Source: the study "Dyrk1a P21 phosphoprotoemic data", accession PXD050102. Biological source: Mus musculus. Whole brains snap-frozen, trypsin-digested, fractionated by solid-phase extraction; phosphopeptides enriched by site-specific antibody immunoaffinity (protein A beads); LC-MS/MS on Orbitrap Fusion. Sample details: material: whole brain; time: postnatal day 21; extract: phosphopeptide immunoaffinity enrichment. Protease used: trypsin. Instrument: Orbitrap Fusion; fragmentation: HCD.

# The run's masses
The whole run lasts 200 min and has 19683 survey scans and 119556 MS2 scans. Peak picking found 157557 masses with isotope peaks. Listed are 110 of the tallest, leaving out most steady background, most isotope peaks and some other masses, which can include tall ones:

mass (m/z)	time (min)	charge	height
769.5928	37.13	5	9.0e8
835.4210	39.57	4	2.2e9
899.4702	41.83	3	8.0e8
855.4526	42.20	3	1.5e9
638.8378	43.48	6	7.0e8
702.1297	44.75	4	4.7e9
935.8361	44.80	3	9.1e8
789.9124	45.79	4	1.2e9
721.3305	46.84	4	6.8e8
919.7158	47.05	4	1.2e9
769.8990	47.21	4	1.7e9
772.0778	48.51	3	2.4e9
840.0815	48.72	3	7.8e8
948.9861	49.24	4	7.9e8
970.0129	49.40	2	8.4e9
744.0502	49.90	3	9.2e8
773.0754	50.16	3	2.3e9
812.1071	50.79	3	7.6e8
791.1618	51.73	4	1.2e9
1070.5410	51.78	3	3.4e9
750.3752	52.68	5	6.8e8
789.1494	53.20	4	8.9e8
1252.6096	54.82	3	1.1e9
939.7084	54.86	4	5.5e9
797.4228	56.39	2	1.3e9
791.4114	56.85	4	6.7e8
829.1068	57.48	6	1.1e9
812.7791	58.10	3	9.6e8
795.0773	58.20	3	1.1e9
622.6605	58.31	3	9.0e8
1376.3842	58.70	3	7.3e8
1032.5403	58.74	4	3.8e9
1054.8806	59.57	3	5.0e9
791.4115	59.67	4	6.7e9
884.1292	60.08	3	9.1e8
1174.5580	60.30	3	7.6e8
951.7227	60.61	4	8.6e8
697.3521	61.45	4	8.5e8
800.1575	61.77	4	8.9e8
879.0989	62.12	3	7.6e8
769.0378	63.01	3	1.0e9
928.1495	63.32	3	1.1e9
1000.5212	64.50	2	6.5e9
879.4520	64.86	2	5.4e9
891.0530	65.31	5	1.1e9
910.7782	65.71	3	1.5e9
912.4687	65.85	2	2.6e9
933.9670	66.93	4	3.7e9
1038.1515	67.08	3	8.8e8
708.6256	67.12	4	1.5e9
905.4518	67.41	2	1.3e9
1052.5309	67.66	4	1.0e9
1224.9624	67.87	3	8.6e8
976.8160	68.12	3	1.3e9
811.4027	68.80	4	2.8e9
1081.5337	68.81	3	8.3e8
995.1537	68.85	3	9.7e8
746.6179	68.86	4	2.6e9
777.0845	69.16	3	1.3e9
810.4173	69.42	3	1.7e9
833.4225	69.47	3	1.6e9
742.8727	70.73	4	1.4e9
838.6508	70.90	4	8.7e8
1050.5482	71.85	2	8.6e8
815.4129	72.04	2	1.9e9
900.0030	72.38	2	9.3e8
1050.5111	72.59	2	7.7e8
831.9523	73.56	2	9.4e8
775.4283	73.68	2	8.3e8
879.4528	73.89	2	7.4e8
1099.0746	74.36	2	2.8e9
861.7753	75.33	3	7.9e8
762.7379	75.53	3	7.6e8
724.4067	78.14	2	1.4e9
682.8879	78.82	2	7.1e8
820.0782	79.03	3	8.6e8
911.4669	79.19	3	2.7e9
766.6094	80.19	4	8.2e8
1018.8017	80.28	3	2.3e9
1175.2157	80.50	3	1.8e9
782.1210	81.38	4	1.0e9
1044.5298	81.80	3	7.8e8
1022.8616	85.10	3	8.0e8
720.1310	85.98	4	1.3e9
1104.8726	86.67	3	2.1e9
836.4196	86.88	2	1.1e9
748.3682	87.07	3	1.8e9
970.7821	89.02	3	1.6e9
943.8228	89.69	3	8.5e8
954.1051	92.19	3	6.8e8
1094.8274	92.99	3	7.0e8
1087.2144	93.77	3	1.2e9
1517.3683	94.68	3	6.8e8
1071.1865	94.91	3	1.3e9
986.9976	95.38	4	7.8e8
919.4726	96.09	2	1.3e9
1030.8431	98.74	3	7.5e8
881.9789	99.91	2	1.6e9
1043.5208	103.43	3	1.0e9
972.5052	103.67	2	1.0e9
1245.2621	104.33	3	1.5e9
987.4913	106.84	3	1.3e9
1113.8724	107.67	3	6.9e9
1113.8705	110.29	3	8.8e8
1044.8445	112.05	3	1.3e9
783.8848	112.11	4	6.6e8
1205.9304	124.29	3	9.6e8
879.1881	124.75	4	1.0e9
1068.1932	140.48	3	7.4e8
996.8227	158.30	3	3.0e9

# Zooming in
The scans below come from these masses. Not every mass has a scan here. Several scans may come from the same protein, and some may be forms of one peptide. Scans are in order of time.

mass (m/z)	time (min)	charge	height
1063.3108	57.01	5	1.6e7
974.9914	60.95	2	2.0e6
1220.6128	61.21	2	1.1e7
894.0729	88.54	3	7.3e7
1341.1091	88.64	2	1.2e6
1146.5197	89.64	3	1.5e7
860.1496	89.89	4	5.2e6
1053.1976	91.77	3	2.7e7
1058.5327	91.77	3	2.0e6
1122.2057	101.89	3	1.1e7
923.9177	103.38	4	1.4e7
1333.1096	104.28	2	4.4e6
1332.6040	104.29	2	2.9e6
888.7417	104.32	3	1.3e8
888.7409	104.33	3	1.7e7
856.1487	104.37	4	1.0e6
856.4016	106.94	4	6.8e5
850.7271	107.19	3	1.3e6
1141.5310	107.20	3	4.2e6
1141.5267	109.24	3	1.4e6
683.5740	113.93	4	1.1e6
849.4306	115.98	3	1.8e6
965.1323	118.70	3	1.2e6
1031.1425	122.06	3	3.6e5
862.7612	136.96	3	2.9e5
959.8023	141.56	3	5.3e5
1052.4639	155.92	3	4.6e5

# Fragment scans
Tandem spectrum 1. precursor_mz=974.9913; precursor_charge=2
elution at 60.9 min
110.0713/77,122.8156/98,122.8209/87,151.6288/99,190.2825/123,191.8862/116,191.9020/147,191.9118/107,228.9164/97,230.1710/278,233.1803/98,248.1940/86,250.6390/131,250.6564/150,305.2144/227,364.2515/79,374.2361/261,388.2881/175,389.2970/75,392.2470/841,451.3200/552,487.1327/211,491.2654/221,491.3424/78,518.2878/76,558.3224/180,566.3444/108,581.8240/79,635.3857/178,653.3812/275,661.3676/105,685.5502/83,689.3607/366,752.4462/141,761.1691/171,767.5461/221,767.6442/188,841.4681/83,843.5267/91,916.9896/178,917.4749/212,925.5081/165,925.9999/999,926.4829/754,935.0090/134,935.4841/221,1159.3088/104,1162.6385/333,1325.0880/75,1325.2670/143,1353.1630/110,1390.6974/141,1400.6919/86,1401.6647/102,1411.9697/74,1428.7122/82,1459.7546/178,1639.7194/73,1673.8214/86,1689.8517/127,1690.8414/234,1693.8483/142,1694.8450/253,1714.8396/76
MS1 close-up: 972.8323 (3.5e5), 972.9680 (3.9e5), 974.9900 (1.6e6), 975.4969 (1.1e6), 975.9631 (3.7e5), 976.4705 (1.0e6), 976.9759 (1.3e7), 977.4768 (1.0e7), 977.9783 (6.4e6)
Interpreted peaks:
mz,ion
925.9999,precursor-H3PO4^2
392.2470,b1
451.3200,y1
689.3607,b4-H3PO4
1162.6385,y8
653.3812,y3
305.2144,intact tag
558.3224,b3-H3PO4
1459.7546,y11-H3PO4
752.4462,y4
566.3444,y2
1400.6919,b11-H3PO4
581.8240,y8^2
364.2515,a1
Peptide: (tmtpro)-SPS(ph)MPGQQVSDK(tmtpro) (confidence 95%)
From: Synaptotagmin-5 (Syt5, Q9R0N5)

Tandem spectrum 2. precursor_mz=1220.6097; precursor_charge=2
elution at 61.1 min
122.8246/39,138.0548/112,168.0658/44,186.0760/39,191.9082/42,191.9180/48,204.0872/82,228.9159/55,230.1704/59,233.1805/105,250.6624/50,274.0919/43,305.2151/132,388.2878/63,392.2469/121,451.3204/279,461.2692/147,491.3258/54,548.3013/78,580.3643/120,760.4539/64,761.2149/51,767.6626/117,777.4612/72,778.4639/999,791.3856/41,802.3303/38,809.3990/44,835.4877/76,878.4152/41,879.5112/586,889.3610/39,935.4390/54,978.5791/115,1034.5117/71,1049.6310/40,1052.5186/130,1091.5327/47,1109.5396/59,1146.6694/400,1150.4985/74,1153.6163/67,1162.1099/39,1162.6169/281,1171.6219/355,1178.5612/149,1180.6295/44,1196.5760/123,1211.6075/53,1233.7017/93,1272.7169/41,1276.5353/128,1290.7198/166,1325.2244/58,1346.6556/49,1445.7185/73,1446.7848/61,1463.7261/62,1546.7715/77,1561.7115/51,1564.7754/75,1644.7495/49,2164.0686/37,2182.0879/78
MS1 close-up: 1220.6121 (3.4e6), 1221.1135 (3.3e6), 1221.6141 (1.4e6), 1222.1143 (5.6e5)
Interpreted peaks:
mz,ion
778.4639,y4
879.5112,y5
1146.6694,y8
1171.6219,precursor-H3PO4^2
451.3204,y1
1290.7198,y10
461.2692,b2-H3PO4
305.2151,intact tag
1052.5186,b9-H3PO4
1276.5353,b11-H2O
1196.5760,b11-H3PO4
392.2469,b1
580.3643,y2
978.5791,y6
1233.7017,y9
548.3013,b3-H3PO4
1564.7754,b15-H3PO4
1150.4985,b9
760.4539,y4-H2O
1463.7261,b14-H3PO4
1109.5396,b10-H3PO4
1211.6075,precursor-H2O^2
1561.7115,b14
1644.7495,b15-H2O
809.3990,b6-H3PO4
1272.7169,y10-H2O
889.3610,b6-H2O
802.3303,b5-H2O
Peptide: (tmtpro)-SS(ph)SSSSSGVGSPAVTPTEK(tmtpro) (confidence 45%) or (tmtpro)-SSS(ph)SSSSGVGSPAVTPTEK(tmtpro) (confidence 30%) or (tmtpro)-SSSS(ph)SSSGVGSPAVTPTEK(tmtpro) (confidence 15%) or (tmtpro)-SSSSS(ph)SSGVGSPAVTPTEK(tmtpro) (confidence 5%)
From: SLIT-ROBO Rho GTPase-activating protein 3 (Srgap3, Q812A2)

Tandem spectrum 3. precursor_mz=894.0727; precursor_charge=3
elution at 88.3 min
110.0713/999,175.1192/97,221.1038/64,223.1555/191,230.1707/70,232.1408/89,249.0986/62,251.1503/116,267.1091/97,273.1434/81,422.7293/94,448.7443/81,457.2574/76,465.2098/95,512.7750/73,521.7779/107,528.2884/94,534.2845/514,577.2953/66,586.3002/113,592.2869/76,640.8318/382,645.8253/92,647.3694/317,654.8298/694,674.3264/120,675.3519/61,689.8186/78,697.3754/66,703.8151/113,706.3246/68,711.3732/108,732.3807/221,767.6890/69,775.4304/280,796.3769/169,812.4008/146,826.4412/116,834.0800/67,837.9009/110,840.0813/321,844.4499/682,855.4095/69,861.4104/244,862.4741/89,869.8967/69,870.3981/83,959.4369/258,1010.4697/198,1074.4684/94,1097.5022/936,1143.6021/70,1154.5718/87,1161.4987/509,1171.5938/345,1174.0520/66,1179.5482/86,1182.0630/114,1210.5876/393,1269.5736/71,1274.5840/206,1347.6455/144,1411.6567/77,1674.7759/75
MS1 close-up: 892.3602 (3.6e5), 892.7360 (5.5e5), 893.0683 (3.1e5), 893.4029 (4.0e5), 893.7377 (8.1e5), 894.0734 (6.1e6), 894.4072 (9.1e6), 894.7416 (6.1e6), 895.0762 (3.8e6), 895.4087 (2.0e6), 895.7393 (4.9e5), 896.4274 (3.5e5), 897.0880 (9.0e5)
Interpreted peaks:
mz,ion
110.0713,immonium H
1097.5022,y11-CH4SO
654.8298,b9-H3PO4^2
844.4499,b5-H3PO4
534.2845,b2
1161.4987,y11
1210.5876,y12-CH4SO
1171.5938,b8-H3PO4
647.3694,b3
775.4304,b4
959.4369,y9
861.4104,precursor-H3PO4^3
732.3807,y8-CH4SO
1274.5840,y12
1010.4697,y10-CH4SO
223.1555,int. HI-CO
796.3769,y8
812.4008,b12-H3PO4^2
1347.6455,y13-CH4SO
674.3264,y13-CH4SO^2
251.1503,int. HI
703.8151,b9^2
837.9009,y16-CH4SO^2
711.3732,b10-H3PO4^2
267.1091,int. EH
175.1192,y1
465.2098,int. PTEH
528.2884,y6-CH4SO
1074.4684,y10
232.1408,y2
870.3981,y16^2+i
592.2869,y6
1269.5736,b8
869.8967,y16^2
706.3246,y13^2
249.0986,int. EH-H2O
Peptide: (tmtpro)-NDLQS(ph)PTEHISDYGFGGVM(ox)GR (confidence 99%)
From: SLIT-ROBO Rho GTPase-activating protein 3 (Srgap3, Q812A2)

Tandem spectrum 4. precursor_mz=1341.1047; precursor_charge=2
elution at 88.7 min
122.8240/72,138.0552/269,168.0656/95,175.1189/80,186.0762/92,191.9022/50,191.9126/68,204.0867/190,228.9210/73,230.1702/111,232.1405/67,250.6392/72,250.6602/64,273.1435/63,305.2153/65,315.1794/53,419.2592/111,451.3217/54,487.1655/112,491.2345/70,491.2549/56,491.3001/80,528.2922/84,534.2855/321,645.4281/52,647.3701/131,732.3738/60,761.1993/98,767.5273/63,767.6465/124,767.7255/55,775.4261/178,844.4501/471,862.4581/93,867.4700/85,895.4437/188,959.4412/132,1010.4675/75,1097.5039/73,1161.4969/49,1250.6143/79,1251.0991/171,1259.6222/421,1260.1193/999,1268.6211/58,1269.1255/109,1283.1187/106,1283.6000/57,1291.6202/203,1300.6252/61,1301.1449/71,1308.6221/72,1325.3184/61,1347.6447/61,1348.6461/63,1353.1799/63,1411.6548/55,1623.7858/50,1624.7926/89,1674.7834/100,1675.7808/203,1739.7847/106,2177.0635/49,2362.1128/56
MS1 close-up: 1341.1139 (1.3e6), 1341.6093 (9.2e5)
Interpreted peaks:
mz,ion
844.4501,b5-H2O
534.2855,b2
1291.6202,precursor-H3PO4^2
895.4437,y9-CH4SO
775.4261,b4
959.4412,y9
647.3701,b3
419.2592,b1
862.4581,b5
1624.7926,b12-H3PO4+i
528.2922,y6-CH4SO
175.1189,y1
1010.4675,y10-CH4SO
1097.5039,y11-CH4SO
232.1405,y2
305.2153,intact tag
1348.6461,y13-CH4SO+i
1347.6447,y13-CH4SO
1411.6548,y13
315.1794,y3-CH4SO
1623.7858,b12-H3PO4
1161.4969,y11
Peptide: (tmtpro)-NDLQSPT(ph)EHISDYGFGGVM(ox)GR picked at isotope +1 (confidence 75%) or (tmtpro)-NDLQS(ph)PTEHISDYGFGGVM(ox)GR picked at isotope +1 (confidence 25%)
From: SLIT-ROBO Rho GTPase-activating protein 3 (Srgap3, Q812A2)

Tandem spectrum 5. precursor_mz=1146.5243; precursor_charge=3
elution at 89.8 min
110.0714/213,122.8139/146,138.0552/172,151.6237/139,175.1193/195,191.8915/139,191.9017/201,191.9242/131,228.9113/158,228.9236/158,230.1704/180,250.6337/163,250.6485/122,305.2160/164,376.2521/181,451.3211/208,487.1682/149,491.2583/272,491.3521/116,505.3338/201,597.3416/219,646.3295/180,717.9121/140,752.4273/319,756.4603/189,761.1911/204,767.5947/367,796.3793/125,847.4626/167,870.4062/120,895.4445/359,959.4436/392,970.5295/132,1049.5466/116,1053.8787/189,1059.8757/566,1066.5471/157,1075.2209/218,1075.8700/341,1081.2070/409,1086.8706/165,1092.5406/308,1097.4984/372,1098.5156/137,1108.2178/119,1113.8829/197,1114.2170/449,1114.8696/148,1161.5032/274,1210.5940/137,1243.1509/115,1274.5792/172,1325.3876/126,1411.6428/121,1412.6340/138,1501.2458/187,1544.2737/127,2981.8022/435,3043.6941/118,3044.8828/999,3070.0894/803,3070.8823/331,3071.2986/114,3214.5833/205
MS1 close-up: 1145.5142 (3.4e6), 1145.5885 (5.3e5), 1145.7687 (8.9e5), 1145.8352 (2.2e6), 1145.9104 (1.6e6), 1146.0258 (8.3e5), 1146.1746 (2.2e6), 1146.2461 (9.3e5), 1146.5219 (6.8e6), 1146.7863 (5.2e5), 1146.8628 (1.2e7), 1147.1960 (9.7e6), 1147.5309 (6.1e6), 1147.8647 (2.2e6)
Interpreted peaks:
mz,ion
1114.2170,precursor-H3PO4^3+i
959.4436,y9
1097.4984,y11-CH4SO
895.4445,y9-CH4SO
1161.5032,y11
597.3416,b6-H3PO4^2
110.0714,immonium H
1113.8829,precursor-H3PO4^3
175.1193,y1
376.2521,b1
646.3295,b6^2
1274.5792,y12
305.2160,intact tag
717.9121,b8-H3PO4^2
1412.6340,y13+i
1210.5940,y12-CH4SO
796.3793,y8
1411.6428,y13
Peptide: (tmtpro)-AS(ph)SK(tmtpro)NDLQS(ph)PTEHISDYGFGGVM(ox)GR (confidence 35%) or (tmtpro)-ASS(ph)K(tmtpro)NDLQS(ph)PTEHISDYGFGGVM(ox)GR (confidence 30%) or (tmtpro)-AS(ph)SK(tmtpro)NDLQSPT(ph)EHISDYGFGGVM(ox)GR (confidence 10%) or (tmtpro)-ASS(ph)K(tmtpro)NDLQSPT(ph)EHISDYGFGGVM(ox)GR (confidence 10%)
From: SLIT-ROBO Rho GTPase-activating protein 3 (Srgap3, Q812A2)

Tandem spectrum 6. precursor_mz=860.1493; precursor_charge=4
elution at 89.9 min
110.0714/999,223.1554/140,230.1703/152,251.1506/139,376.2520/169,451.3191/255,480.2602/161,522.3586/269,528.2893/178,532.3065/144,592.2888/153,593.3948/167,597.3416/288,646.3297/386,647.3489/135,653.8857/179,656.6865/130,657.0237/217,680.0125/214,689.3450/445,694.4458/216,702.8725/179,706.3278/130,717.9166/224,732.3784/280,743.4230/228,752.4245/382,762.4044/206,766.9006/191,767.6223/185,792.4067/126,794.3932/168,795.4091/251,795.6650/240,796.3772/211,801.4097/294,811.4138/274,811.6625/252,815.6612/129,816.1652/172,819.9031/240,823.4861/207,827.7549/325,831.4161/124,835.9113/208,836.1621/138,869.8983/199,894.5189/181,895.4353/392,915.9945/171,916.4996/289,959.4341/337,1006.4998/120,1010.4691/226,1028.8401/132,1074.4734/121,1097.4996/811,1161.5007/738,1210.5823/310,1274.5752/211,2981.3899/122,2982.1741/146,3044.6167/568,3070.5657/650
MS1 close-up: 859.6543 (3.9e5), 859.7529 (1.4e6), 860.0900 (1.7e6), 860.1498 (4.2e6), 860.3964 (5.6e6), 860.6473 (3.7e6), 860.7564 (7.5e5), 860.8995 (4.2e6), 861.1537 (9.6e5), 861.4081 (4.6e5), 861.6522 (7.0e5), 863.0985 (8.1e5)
Relative to scan 3, the neutral mass is about 757.37 Da heavier. Shared peaks include scan 3's y6, y8, y9, y10, y11, y12, y13^2 and y16^2.
Interpreted peaks:
mz,ion
110.0714,immonium H
1097.4996,y11-CH4SO
1161.5007,y11
646.3297,b6^2
959.4341,y9
1210.5823,y12-CH4SO
801.4097,b9-H3PO4^2
597.3416,b6-H3PO4^2
732.3784,y8-CH4SO
1010.4691,y10-CH4SO
717.9166,b8-H3PO4^2
796.3772,y8
1274.5752,y12
869.8983,y16^2
766.9006,b8^2
653.8857,b7-H3PO4^2
702.8725,b7^2
528.2893,y6-CH4SO
376.2520,b1
592.2888,y6
532.3065,b3-H3PO4
706.3278,y13^2
1074.4734,y10
Peptide: (tmtpro)-ASS(ph)K(tmtpro)NDLQS(ph)PTEHISDYGFGGVM(ox)GR (confidence 50%) or (tmtpro)-AS(ph)SK(tmtpro)NDLQS(ph)PTEHISDYGFGGVM(ox)GR (confidence 45%)
From: SLIT-ROBO Rho GTPase-activating protein 3 (Srgap3, Q812A2)

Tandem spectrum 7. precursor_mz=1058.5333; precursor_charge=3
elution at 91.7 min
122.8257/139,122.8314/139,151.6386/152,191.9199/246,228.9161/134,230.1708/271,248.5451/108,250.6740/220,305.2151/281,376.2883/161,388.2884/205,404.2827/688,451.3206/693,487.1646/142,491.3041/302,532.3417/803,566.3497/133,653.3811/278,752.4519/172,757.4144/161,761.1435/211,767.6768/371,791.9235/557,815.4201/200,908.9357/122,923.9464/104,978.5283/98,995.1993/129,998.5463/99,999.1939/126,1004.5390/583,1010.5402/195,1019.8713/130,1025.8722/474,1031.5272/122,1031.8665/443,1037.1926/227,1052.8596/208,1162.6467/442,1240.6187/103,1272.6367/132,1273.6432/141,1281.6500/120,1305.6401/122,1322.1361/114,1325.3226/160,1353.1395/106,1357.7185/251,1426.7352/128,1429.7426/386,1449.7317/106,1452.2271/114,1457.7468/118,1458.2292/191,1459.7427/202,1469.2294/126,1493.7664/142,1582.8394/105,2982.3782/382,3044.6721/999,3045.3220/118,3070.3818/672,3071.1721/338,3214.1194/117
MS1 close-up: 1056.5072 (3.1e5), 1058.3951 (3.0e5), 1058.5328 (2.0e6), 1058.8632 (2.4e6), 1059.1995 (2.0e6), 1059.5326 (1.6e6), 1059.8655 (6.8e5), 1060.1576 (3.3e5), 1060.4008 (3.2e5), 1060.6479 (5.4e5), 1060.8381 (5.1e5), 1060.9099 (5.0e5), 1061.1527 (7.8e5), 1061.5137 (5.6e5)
Against scan 1, the neutral mass is about 1224.61 Da heavier. Recurring here: scan 1's y1, y2, y3, y4 and y8.
Interpreted peaks:
mz,ion
532.3417,b2
451.3206,y1
404.2827,b1
791.9235,b11-H3PO4^2
1025.8722,precursor-H3PO4^3
1162.6467,y8
305.2151,intact tag
653.3811,y3
1357.7185,b9
1037.1926,precursor-CH4SO^3
1052.8596,precursor-NH3^3
752.4519,y4
376.2883,a1
757.4144,b10^2
1493.7664,y11
566.3497,y2
1272.6367,y20-H3PO4^2
908.9357,y13^2
1353.1395,b21-H2O^2
1582.8394,b11-H3PO4
923.9464,b13-H2O^2
Peptide: (tmtpro)-VQPEIEELDRS(ph)PSM(ox)PGQQVSDK(tmtpro) (confidence 90%)
From: Synaptotagmin-5 (Syt5, Q9R0N5)

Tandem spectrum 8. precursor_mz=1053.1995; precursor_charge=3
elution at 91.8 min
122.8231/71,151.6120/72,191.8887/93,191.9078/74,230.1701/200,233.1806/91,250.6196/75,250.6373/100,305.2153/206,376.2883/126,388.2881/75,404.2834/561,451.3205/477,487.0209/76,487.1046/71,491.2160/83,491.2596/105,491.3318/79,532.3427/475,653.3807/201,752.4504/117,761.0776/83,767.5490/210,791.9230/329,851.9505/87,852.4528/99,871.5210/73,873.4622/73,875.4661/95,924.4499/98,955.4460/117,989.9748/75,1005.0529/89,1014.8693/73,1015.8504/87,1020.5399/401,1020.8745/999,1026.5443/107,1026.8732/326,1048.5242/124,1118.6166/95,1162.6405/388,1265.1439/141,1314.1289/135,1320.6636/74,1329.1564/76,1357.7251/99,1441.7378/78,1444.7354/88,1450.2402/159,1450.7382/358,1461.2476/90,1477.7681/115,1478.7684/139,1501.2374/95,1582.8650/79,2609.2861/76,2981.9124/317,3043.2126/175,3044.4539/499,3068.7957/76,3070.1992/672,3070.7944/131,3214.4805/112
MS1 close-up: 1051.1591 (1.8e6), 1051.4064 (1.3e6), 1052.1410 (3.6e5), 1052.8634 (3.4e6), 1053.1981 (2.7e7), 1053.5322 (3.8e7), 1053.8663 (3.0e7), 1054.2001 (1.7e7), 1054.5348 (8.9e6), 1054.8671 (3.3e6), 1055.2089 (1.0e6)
Against scan 7, this peptide measures about 16.00 Da lighter. The peaks in common include scan 7's b1, b2, b9, y1, y3, y4 and y8. Shifted by that mass: scan 7's y11 to 1477.7681.
Interpreted peaks:
mz,ion
1020.8745,precursor-H3PO4^3+i
404.2834,b1
451.3205,y1
532.3427,b2
1020.5399,precursor-H3PO4^3
1162.6405,y8
791.9230,b11-H3PO4^2
305.2153,intact tag
653.3807,y3
1478.7684,y11+i
376.2883,a1
752.4504,y4
1477.7681,y11
852.4528,y13-H3PO4^2+i
1357.7251,b9
924.4499,b13-NH3^2
851.9505,y13-H3PO4^2
2609.2861,b21-H3PO4
871.5210,b5
Peptide: (tmtpro)-VQPEIEELDRS(ph)PSMPGQQVSDK(tmtpro) (confidence 90%)
From: Synaptotagmin-5 (Syt5, Q9R0N5)

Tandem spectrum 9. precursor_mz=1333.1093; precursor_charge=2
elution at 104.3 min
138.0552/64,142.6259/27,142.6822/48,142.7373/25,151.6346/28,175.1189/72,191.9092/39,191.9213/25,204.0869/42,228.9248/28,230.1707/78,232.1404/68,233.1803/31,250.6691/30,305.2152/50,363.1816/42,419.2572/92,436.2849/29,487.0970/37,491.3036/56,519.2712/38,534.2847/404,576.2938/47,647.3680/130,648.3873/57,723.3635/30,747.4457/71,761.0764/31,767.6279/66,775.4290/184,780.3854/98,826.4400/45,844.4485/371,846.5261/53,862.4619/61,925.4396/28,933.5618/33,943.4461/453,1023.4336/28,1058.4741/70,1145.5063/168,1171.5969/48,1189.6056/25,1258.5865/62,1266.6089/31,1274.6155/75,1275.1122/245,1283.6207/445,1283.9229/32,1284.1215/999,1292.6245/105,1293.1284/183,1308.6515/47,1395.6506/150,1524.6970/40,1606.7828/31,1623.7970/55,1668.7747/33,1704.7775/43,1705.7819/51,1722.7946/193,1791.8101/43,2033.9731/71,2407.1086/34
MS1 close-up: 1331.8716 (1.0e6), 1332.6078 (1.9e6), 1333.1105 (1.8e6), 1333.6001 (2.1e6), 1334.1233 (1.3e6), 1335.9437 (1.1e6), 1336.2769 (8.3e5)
Interpreted peaks:
mz,ion
1284.1215,precursor-H3PO4^2+i
943.4461,y9
1283.6207,precursor-H3PO4^2
534.2847,b2
844.4485,b5-H3PO4
1722.7946,y16
775.4290,b4
1145.5063,y11
1395.6506,y13
647.3680,b3
780.3854,y8
419.2572,b1
175.1189,y1
1058.4741,y10
232.1404,y2
1258.5865,y12
1623.7970,b12-H3PO4
305.2152,intact tag
1171.5969,b8-H3PO4
576.2938,y6
1308.6515,b9-H3PO4
1791.8101,y17-H3PO4
363.1816,y3
1524.6970,y14
519.2712,y5
723.3635,y7
Peptide: (tmtpro)-NDLQS(ph)PTEHISDYGFGGVMGR picked at isotope +1 (confidence 95%)
From: SLIT-ROBO Rho GTPase-activating protein 3 (Srgap3, Q812A2)

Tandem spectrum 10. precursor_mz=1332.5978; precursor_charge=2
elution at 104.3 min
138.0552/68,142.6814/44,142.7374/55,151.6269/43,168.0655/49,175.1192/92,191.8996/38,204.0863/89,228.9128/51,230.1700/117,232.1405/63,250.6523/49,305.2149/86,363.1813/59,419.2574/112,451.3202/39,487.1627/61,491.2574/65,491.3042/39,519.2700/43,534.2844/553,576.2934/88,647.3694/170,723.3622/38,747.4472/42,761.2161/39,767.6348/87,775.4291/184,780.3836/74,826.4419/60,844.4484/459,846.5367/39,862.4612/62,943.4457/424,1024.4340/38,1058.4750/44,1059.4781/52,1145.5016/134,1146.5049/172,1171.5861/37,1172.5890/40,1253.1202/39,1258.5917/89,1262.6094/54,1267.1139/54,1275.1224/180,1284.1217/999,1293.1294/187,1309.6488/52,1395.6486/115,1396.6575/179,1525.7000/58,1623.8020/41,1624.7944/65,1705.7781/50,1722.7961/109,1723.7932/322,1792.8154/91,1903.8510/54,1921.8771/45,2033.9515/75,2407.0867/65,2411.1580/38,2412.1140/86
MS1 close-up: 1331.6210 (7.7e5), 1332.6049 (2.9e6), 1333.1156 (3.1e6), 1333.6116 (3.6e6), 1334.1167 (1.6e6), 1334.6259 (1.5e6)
Compared with scan 3, the neutral mass is about 16.02 Da lighter. Shared peaks include that scan's b2, b3, b4, y1 and y2. Moved by the same mass: scan 3's y10 to 1058.4750, y11 to 1145.5016, y12 to 1258.5917.
Interpreted peaks:
mz,ion
534.2844,b2
844.4484,b5-H3PO4
943.4457,y9
775.4291,b4
1396.6575,y13+i
1146.5049,y11+i
647.3694,b3
1145.5016,y11
1395.6486,y13
419.2574,b1
1722.7961,y16
175.1192,y1
1258.5917,y12
576.2934,y6
305.2149,intact tag
780.3836,y8
1624.7944,b12-H3PO4+i
232.1405,y2
363.1813,y3
1059.4781,y10+i
1705.7781,y16-NH3
1058.4750,y10
519.2700,y5
1623.8020,b12-H3PO4
1172.5890,b8-H3PO4+i
723.3622,y7
1171.5861,b8-H3PO4
Peptide: (tmtpro)-NDLQS(ph)PTEHISDYGFGGVMGR (confidence 85%)
From: SLIT-ROBO Rho GTPase-activating protein 3 (Srgap3, Q812A2)

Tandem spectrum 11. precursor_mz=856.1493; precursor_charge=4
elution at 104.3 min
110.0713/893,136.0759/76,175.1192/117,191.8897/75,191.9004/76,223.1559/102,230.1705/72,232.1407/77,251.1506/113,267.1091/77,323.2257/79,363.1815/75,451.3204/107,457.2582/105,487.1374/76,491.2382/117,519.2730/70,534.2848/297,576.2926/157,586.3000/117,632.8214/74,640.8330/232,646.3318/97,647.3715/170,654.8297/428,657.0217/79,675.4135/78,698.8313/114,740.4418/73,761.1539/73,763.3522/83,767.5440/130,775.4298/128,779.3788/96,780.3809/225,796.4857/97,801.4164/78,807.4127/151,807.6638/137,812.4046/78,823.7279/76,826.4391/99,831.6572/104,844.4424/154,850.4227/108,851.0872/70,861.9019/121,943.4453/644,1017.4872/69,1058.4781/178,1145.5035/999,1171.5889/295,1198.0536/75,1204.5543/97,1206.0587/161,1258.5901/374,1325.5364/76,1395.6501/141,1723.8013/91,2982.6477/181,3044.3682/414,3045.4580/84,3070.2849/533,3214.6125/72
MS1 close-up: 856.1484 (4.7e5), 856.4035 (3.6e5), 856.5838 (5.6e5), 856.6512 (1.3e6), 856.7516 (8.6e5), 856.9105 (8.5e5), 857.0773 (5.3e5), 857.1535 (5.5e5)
Relative to scan 10, this peptide measures about 757.39 Da heavier. Shared peaks include that scan's y5, y6, y8, y9, y10, y11, y12 and y13.
Interpreted peaks:
mz,ion
1145.5035,y11
110.0713,immonium H
943.4453,y9
1258.5901,y12
780.3809,y8
1058.4781,y10
576.2926,y6
1395.6501,y13
861.9019,y16^2
175.1192,y1
698.8313,y22^4
251.1506,int. HI
831.6572,precursor-H3PO4^4
223.1559,int. HI-CO
646.3318,b6^2
763.3522,y8-NH3
801.4164,b9-H3PO4^2
232.1407,y2
267.1091,int. EH
136.0759,immonium Y
363.1815,y3
519.2730,y5
Peptide: (tmtpro)-AS(ph)SK(tmtpro)NDLQS(ph)PTEHISDYGFGGVMGR (confidence 60%) or (tmtpro)-ASS(ph)K(tmtpro)NDLQS(ph)PTEHISDYGFGGVMGR (confidence 35%)
From: SLIT-ROBO Rho GTPase-activating protein 3 (Srgap3, Q812A2)

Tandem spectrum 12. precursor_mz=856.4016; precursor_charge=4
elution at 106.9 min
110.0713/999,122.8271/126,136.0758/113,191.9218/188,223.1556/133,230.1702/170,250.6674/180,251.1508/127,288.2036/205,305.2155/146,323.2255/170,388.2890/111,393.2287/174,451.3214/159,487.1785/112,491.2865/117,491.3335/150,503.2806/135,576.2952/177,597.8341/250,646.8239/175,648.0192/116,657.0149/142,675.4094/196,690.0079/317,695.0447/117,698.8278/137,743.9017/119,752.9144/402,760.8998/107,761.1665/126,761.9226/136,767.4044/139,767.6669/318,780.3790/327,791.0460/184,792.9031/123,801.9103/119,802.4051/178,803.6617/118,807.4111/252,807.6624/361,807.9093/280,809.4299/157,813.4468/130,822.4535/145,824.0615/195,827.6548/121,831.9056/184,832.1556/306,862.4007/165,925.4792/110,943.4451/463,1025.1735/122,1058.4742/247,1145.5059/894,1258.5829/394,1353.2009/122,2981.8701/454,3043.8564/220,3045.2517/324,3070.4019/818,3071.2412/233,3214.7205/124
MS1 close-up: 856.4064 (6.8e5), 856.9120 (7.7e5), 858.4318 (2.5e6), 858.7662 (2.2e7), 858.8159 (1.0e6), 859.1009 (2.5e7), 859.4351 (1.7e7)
Interpreted peaks:
mz,ion
110.0713,immonium H
1145.5059,y11
943.4451,y9
1258.5829,y12
780.3790,y8
1058.4742,y10
576.2952,y6
305.2155,intact tag
698.8278,y22^4
136.0758,immonium Y
Peptide: (tmtpro)-AS(ph)SK(tmtpro)NDLQS(ph)PTEHISDYGFGGVMGR picked at isotope +1 (confidence 30%) or (tmtpro)-ASS(ph)K(tmtpro)NDLQS(ph)PTEHISDYGFGGVMGR picked at isotope +1 (confidence 15%) or (tmtpro)-AS(ph)S(ph)K(tmtpro)N(deam)DLQSPTEHISDYGFGGVMGR (confidence 15%) or (tmtpro)-AS(ph)S(ph)K(tmtpro)NDLQSPTEHISDYGFGGVMGR picked at isotope +1 (confidence 10%)
From: SLIT-ROBO Rho GTPase-activating protein 3 (Srgap3, Q812A2), if the peptide is right

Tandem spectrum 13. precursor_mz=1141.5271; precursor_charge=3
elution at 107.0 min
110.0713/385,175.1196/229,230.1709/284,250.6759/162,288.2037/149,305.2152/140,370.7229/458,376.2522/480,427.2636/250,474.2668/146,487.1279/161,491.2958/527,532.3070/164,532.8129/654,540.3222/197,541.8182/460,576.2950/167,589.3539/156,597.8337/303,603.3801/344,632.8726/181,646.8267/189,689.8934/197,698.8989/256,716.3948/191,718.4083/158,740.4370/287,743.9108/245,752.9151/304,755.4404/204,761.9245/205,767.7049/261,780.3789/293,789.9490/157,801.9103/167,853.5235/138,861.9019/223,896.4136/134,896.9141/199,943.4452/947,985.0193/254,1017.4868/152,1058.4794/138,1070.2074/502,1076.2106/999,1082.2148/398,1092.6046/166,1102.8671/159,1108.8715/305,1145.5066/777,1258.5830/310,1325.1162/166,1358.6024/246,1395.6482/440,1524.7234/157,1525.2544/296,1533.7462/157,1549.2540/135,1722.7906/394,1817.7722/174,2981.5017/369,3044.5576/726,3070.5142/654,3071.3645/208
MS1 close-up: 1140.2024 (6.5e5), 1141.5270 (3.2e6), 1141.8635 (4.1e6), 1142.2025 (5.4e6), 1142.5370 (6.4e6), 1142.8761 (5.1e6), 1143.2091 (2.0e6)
Relative to scan 10, this peptide measures about 758.38 Da heavier. The peaks in common include scan 10's y6, y8, y9, y10, y11, y12, y13 and y16.
Interpreted peaks:
mz,ion
943.4452,y9
1145.5066,y11
376.2522,b1
1395.6482,y13
1722.7906,y16
110.0713,immonium H
1258.5830,y12
1108.8715,precursor-H3PO4^3
597.8337,b6-H3PO4^2
780.3789,y8
175.1196,y1
861.9019,y16^2
896.9141,y17-H3PO4^2+i
540.3222,b5-H3PO4^2
646.8267,b6^2
801.9103,b9-H3PO4^2
576.2950,y6
532.3070,b3-H3PO4
718.4083,b8-H3PO4^2
305.2152,intact tag
1058.4794,y10
896.4136,y17-H3PO4^2
Peptide: (tmtpro)-ASS(ph)K(tmtpro)N(deam)DLQS(ph)PTEHISDYGFGGVMGR (confidence 90%)
From: SLIT-ROBO Rho GTPase-activating protein 3 (Srgap3, Q812A2)

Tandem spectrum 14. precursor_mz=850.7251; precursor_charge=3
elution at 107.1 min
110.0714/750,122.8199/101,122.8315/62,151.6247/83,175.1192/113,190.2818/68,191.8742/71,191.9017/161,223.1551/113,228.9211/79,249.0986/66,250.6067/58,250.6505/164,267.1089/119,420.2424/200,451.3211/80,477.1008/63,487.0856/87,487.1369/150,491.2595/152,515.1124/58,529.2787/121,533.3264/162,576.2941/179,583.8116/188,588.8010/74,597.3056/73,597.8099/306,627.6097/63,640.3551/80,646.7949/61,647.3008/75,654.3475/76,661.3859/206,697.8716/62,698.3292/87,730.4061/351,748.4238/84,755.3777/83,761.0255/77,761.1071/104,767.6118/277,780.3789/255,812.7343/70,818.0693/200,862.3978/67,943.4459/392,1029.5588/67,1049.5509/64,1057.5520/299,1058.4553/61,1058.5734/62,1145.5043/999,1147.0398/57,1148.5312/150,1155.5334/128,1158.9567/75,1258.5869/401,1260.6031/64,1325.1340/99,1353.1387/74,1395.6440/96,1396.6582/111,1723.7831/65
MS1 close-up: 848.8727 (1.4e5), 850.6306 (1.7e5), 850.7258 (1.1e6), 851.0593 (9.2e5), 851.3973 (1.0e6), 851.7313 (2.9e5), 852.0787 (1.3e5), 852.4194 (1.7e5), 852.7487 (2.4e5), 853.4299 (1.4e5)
Against scan 10, the neutral mass is about 114.03 Da lighter. The peaks in common include that scan's y1, y6, y8, y9, y11, y12 and y13. Shifted by that mass: that scan's b4 to 661.3859 (b3 here).
Interpreted peaks:
mz,ion
1145.5043,y11
110.0714,immonium H
1258.5869,y12
943.4459,y9
730.4061,b4-H3PO4
597.8099,b8-H3PO4^2
1057.5520,b7-H3PO4
780.3789,y8
661.3859,b3
420.2424,b1
818.0693,precursor-H3PO4^3
576.2941,y6
533.3264,b2
1155.5334,b7
267.1089,int. EH
175.1192,y1
1396.6582,y13+i
1395.6440,y13
698.3292,y13^2
755.3777,b11-H3PO4^2
654.3475,b9-H3PO4^2
647.3008,b8^2+i
249.0986,int. EH-H2O
697.8716,b10-H3PO4^2
646.7949,b8^2
Peptide: (tmtpro)-DLQS(ph)PTEHISDYGFGGVMGR (confidence 80%) or (tmtpro)-DLQSPT(ph)EHISDYGFGGVMGR (confidence 20%)
From: SLIT-ROBO Rho GTPase-activating protein 3 (Srgap3, Q812A2)

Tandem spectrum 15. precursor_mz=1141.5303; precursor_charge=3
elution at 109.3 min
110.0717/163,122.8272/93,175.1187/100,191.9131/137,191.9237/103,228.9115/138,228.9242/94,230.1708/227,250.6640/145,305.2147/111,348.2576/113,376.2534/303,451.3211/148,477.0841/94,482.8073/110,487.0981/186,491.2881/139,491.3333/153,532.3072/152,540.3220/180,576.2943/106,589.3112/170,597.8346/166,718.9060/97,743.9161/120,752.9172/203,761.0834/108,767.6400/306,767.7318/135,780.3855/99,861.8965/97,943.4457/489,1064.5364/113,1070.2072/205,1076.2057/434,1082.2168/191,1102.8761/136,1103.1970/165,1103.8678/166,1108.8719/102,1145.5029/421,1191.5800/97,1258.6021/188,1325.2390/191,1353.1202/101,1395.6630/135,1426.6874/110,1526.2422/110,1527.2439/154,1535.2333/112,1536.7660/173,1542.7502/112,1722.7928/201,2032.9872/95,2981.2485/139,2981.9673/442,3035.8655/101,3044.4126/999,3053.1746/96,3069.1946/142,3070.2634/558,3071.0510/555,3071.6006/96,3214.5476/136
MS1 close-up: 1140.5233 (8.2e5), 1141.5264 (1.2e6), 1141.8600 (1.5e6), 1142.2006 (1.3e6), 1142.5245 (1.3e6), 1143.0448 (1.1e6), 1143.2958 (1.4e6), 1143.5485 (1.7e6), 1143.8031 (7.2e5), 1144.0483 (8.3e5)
Interpreted peaks:
mz,ion
943.4457,y9
1145.5029,y11
376.2534,b1
1722.7928,y16
1258.6021,y12
110.0717,immonium H
532.3072,b3-H3PO4
1395.6630,y13
348.2576,a1
305.2147,intact tag
482.8073,b4-H3PO4^2
576.2943,y6
175.1187,y1
780.3855,y8
861.8965,y16^2
2032.9872,y19-H3PO4
Peptide: (tmtpro)-ASS(ph)K(tmtpro)NDLQS(ph)PTEHISDYGFGGVMGR picked at isotope +1 (confidence 55%) or (tmtpro)-AS(ph)SK(tmtpro)NDLQS(ph)PTEHISDYGFGGVMGR picked at isotope +1 (confidence 40%)
From: SLIT-ROBO Rho GTPase-activating protein 3 (Srgap3, Q812A2)

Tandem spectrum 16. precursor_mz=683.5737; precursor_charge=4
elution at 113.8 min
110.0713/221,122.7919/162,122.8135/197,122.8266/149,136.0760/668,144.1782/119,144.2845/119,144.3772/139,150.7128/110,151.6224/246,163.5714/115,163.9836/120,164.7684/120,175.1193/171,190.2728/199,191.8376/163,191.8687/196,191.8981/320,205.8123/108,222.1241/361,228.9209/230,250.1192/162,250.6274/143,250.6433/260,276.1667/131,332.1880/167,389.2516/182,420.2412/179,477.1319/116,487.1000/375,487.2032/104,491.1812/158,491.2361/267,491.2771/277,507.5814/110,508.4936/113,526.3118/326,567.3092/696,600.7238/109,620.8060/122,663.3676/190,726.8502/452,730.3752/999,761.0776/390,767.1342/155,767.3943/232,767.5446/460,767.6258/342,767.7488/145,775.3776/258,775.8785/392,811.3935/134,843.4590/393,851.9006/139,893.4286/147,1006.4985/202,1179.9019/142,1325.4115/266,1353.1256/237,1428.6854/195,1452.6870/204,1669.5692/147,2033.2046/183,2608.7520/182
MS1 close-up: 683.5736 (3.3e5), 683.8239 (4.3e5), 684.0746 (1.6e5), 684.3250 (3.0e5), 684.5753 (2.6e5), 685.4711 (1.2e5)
Interpreted peaks:
mz,ion
730.3752,b3
567.3092,b2
136.0760,immonium Y
726.8502,y12^2
843.4590,b4
775.8785,y13^2+i
526.3118,y4
775.3776,y13^2
110.0713,immonium H
1452.6870,y12
1006.4985,y8
663.3676,y5
389.2516,y3
420.2412,b1
175.1193,y1
332.1880,y5^2
893.4286,y7
276.1667,y2
620.8060,y10^2
Peptide: (tmtpro)-DFYLATS(ph)PPDSFLDDHHLTR (confidence 85%) or (tmtpro)-DFYLAT(ph)SPPDSFLDDHHLTR (confidence 15%)
From: 5'-AMP-activated protein kinase catalytic subunit alpha-1 (Prkaa1, Q5EG47)

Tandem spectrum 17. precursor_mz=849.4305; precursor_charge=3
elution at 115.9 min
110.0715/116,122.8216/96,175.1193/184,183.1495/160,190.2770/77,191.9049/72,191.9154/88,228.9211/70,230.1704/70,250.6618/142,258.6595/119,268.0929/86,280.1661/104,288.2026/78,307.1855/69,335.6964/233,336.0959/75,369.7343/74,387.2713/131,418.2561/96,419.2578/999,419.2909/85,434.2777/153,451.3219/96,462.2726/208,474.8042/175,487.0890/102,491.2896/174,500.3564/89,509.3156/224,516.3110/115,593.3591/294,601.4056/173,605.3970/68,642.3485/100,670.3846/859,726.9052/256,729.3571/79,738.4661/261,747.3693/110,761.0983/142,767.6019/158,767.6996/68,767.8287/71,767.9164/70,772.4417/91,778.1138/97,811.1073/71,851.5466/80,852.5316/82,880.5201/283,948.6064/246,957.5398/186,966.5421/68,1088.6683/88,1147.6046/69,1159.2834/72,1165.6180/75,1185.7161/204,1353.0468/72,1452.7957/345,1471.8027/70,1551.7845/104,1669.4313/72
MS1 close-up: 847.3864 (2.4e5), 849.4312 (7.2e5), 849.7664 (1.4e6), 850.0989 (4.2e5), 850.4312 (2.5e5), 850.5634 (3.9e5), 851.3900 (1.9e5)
Interpreted peaks:
mz,ion
419.2578,b1
670.3846,b4
593.3591,y11-H3PO4^2
880.5201,b6
738.4661,y6
948.6064,y8
509.3156,y9-H3PO4^2
462.2726,int. PPGPI
1185.7161,y11-H3PO4
175.1193,y1
474.8042,y8^2
601.4056,y5
387.2713,y3
110.0715,immonium H
516.3110,b2
642.3485,y11^2
500.3564,y4
1088.6683,y10-H3PO4
852.5316,a6
851.5466,y7
288.2026,y2
336.0959,int. PAS(ph)
1165.6180,b9-H3PO4
369.7343,y6^2
Peptide: (tmtpro)-NPPGPISS(ph)EPAS(ph)PLHTIVIR (confidence 60%) or (tmtpro)-NPPGPIS(ph)SEPAS(ph)PLHTIVIR (confidence 35%)
From: SLIT-ROBO Rho GTPase-activating protein 3 (Srgap3, Q812A2)

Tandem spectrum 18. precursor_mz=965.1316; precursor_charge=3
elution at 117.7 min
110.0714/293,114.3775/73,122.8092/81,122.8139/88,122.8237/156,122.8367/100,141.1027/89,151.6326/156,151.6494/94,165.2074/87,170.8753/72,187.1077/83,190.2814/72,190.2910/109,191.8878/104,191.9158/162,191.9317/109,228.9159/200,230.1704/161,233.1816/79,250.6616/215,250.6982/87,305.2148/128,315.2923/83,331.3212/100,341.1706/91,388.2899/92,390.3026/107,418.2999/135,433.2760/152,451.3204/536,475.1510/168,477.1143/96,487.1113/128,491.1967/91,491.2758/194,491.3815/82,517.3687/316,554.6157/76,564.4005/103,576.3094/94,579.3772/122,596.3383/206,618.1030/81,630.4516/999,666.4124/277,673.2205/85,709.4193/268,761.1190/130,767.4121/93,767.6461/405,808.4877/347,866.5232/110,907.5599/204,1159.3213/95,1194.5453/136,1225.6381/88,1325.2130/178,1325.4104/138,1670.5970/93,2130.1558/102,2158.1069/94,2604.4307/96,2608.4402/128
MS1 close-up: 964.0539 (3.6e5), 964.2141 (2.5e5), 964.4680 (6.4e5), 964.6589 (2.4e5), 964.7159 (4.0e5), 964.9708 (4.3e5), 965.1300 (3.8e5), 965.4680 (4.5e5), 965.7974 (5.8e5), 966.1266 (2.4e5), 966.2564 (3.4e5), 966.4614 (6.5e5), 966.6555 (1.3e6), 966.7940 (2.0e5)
Interpreted peaks:
mz,ion
451.3204,y1
808.4877,b4
666.4124,y3
709.4193,b3
596.3383,b2
907.5599,b5
491.2758,y6^2
433.2760,b1
305.2148,intact tag
579.3772,y2
866.5232,y5
Peptide: (tmtpro)-QYIVVQDM(ox)DDAFS(ph)DSLSQK(tmtpro) (confidence 95%)
From: SLIT-ROBO Rho GTPase-activating protein 3 (Srgap3, Q812A2)

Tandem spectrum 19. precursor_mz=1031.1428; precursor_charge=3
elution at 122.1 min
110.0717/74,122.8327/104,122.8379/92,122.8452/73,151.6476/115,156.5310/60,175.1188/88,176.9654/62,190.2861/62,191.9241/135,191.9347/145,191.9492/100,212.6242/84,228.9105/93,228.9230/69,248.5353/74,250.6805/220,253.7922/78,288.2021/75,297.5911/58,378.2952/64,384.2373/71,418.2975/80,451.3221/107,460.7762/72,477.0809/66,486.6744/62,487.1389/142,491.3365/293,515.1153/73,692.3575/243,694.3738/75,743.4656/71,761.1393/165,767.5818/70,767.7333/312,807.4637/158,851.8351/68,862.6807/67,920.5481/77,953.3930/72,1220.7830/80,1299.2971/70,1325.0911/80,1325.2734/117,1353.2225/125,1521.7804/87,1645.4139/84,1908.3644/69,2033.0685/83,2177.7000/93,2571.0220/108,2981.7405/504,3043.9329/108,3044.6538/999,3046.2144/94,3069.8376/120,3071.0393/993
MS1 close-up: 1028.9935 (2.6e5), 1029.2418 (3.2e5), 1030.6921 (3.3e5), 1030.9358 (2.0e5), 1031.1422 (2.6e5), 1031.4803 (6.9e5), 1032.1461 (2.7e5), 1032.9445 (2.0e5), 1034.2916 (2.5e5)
Interpreted peaks:
mz,ion
692.3575,y5
807.4637,b4
175.1188,y1
418.2975,b1
920.5481,b5
694.3738,b3
288.2021,y2
110.0717,immonium H
743.4656,b4-CH4SO
Peptide: (tmtpro)-LM(ox)ELLNETSPSSQETHDS(ph)PFC(cam)LR (confidence 65%) or (tmtpro)-LM(ox)ELLNETS(ph)PSSQETHDSPFC(cam)LR (confidence 10%) or (tmtpro)-LM(ox)ELLNETSPSSQET(ph)HDSPFC(cam)LR (confidence 5%)
From: DEP domain-containing mTOR-interacting protein (Deptor, Q570Y9), if the peptide is right

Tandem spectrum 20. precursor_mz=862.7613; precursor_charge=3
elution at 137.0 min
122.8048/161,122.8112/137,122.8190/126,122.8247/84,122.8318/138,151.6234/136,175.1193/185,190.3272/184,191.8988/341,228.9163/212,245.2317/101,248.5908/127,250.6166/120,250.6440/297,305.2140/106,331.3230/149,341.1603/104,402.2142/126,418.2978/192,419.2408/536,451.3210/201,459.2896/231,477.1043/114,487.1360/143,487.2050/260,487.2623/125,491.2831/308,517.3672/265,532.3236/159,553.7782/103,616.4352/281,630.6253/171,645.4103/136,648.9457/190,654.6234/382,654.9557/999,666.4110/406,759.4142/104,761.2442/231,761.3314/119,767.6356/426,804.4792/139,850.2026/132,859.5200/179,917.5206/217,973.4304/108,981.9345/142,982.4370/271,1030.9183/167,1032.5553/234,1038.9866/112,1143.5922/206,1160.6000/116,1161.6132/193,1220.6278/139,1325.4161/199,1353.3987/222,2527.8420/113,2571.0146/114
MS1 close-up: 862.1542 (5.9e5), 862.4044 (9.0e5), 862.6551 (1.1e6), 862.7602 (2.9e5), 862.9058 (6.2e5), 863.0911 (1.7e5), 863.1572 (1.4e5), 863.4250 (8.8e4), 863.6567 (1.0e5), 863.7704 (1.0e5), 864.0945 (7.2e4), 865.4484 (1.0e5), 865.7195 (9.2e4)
Against scan 18, the neutral mass is about 307.11 Da lighter. Recurring here: that scan's y1, y3 and y6^2.
Interpreted peaks:
mz,ion
666.4110,y3
491.2831,y6^2
616.4352,b3
517.3672,b2
451.3210,y1
418.2978,b1
859.5200,b5
1220.6278,b8
305.2140,intact tag
Peptide: (tmtpro)-IVVQDMDDAFS(ph)DSLSQK(tmtpro) (confidence 55%) or (tmtpro)-IVVQDMDDAFSDS(ph)LSQK(tmtpro) (confidence 45%)
From: SLIT-ROBO Rho GTPase-activating protein 3 (Srgap3, Q812A2)

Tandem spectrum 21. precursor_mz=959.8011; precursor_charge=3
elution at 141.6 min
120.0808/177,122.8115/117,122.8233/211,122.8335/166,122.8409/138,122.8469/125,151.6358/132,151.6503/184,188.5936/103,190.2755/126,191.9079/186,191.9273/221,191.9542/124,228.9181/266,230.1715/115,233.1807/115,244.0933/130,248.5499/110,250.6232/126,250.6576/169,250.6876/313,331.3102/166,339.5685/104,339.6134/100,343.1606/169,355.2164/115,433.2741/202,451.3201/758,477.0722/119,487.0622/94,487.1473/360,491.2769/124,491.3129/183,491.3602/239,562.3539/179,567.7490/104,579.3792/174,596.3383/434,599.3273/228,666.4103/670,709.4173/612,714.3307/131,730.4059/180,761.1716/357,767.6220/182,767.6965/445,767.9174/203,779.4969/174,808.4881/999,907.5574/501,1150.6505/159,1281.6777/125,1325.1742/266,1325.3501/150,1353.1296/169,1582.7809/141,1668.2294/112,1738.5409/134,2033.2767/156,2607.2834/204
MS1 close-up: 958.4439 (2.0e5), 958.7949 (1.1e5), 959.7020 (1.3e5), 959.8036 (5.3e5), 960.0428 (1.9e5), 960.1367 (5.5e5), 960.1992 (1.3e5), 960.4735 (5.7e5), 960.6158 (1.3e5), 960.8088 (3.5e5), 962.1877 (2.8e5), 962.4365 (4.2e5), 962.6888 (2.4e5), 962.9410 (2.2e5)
Compared with scan 18, the neutral mass is about 15.99 Da lighter. Shared peaks include that scan's b2, b3, b4, b5, y1, y2, y3 and y6^2.
Interpreted peaks:
mz,ion
808.4881,b4
451.3201,y1
666.4103,y3
709.4173,b3
907.5574,b5
596.3383,b2
599.3273,y8-H3PO4^2
433.2741,b1
562.3539,y2-NH3
120.0808,immonium F
579.3792,y2
779.4969,y4
343.1606,int. VQD
1150.6505,b7
1582.7809,b11
244.0933,int. QD
1281.6777,b8
491.2769,y6^2
Peptide: (tmtpro)-QYIVVQDMDDAFS(ph)DSLSQK(tmtpro) (confidence 60%) or (tmtpro)-QYIVVQDMDDAFSDS(ph)LSQK(tmtpro) (confidence 40%)
From: SLIT-ROBO Rho GTPase-activating protein 3 (Srgap3, Q812A2)

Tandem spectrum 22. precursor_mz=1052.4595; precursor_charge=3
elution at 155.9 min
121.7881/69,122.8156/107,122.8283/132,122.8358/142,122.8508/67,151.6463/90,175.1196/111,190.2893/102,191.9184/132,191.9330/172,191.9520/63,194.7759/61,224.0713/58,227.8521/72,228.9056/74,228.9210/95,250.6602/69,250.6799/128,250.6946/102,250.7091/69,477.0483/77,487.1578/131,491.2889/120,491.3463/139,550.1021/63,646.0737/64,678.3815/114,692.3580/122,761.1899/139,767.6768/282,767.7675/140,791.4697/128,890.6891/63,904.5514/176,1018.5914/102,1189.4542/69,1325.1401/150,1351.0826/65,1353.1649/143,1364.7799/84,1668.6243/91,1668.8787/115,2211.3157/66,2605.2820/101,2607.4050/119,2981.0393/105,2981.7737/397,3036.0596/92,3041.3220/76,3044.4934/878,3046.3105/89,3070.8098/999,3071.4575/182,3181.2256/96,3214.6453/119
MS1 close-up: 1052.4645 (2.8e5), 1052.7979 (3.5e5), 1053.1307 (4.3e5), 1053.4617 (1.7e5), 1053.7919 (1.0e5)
Interpreted peaks:
mz,ion
904.5514,b5
791.4697,b4
692.3580,y5
678.3815,b3
175.1196,y1
1018.5914,b6
Peptide: (tmtpro)-LMELLNETS(ph)PSSQETHDS(ph)PFC(cam)LR (confidence 25%) or (tmtpro)-LMELLNETSPSSQET(ph)HDS(ph)PFC(cam)LR (confidence 15%) or (tmtpro)-LMELLNETSPSS(ph)QETHDS(ph)PFC(cam)LR (confidence 10%) or (tmtpro)-LMELLNETSPS(ph)SQETHDS(ph)PFC(cam)LR (confidence 10%)
From: DEP domain-containing mTOR-interacting protein (Deptor, Q570Y9), if the peptide is right

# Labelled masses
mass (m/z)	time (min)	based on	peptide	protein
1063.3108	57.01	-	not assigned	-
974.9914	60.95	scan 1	(tmtpro)-SPS(ph)MPGQQVSDK(tmtpro)	Syt5
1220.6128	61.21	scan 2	(tmtpro)-SS(ph)SSSSSGVGSPAVTPTEK(tmtpro) (site uncertain)	Srgap3
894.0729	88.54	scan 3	(tmtpro)-NDLQS(ph)PTEHISDYGFGGVM(ox)GR	Srgap3
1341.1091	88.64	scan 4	(tmtpro)-NDLQSPT(ph)EHISDYGFGGVM(ox)GR picked at isotope +1 (site uncertain)	Srgap3
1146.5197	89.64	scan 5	(tmtpro)-AS(ph)SK(tmtpro)NDLQS(ph)PTEHISDYGFGGVM(ox)GR (site uncertain)	Srgap3
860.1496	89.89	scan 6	(tmtpro)-ASS(ph)K(tmtpro)NDLQS(ph)PTEHISDYGFGGVM(ox)GR (site uncertain)	Srgap3
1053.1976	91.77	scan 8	(tmtpro)-VQPEIEELDRS(ph)PSMPGQQVSDK(tmtpro)	Syt5
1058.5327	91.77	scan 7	(tmtpro)-VQPEIEELDRS(ph)PSM(ox)PGQQVSDK(tmtpro)	Syt5
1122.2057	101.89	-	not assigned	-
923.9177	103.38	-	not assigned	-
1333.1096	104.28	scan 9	(tmtpro)-NDLQS(ph)PTEHISDYGFGGVMGR picked at isotope +1	Srgap3
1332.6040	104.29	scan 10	(tmtpro)-NDLQS(ph)PTEHISDYGFGGVMGR	Srgap3
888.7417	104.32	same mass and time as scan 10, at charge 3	(tmtpro)-NDLQS(ph)PTEHISDYGFGGVMGR	Srgap3
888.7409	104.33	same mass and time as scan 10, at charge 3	(tmtpro)-NDLQS(ph)PTEHISDYGFGGVMGR	Srgap3
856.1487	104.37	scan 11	(tmtpro)-AS(ph)SK(tmtpro)NDLQS(ph)PTEHISDYGFGGVMGR (site uncertain)	Srgap3
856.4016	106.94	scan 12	(tmtpro)-AS(ph)SK(tmtpro)NDLQS(ph)PTEHISDYGFGGVMGR picked at isotope +1 (only a guess)	Srgap3, if the peptide is right
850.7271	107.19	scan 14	(tmtpro)-DLQS(ph)PTEHISDYGFGGVMGR (site uncertain)	Srgap3
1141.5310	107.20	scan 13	(tmtpro)-ASS(ph)K(tmtpro)N(deam)DLQS(ph)PTEHISDYGFGGVMGR	Srgap3
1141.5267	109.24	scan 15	(tmtpro)-ASS(ph)K(tmtpro)NDLQS(ph)PTEHISDYGFGGVMGR picked at isotope +1 (site uncertain)	Srgap3
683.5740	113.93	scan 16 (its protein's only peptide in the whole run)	(tmtpro)-DFYLATS(ph)PPDSFLDDHHLTR (site uncertain)	Prkaa1 (rests on one peptide)
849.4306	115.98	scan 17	(tmtpro)-NPPGPISS(ph)EPAS(ph)PLHTIVIR (site uncertain)	Srgap3
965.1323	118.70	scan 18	(tmtpro)-QYIVVQDM(ox)DDAFS(ph)DSLSQK(tmtpro)	Srgap3
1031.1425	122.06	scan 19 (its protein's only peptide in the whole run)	(tmtpro)-LM(ox)ELLNETSPSSQETHDS(ph)PFC(cam)LR (uncertain)	Deptor, if the peptide is right (rests on one peptide)
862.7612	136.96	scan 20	(tmtpro)-IVVQDMDDAFS(ph)DSLSQK(tmtpro) (site uncertain)	Srgap3
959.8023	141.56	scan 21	(tmtpro)-QYIVVQDMDDAFS(ph)DSLSQK(tmtpro) (site uncertain)	Srgap3
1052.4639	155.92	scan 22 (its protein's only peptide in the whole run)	(tmtpro)-LMELLNETS(ph)PSSQETHDS(ph)PFC(cam)LR (only a guess)	Deptor, if the peptide is right (rests on one peptide)

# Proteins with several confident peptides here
- Scans 1, 7 and 8: 2 peptides of Synaptotagmin-5 (Syt5, Q9R0N5). These scans cover residues 85-106 of its 386 residues.
- Scans 2, 3, 4, 5, 6, 9, 10, 11, 13, 14, 15, 17, 18, 20 and 21: 7 peptides of SLIT-ROBO Rho GTPase-activating protein 3 (Srgap3, Q812A2). These scans cover residues 796-814, 829-853, 1000-1019 and 1068-1086 of its 1099 residues. Scan 12 may belong here too.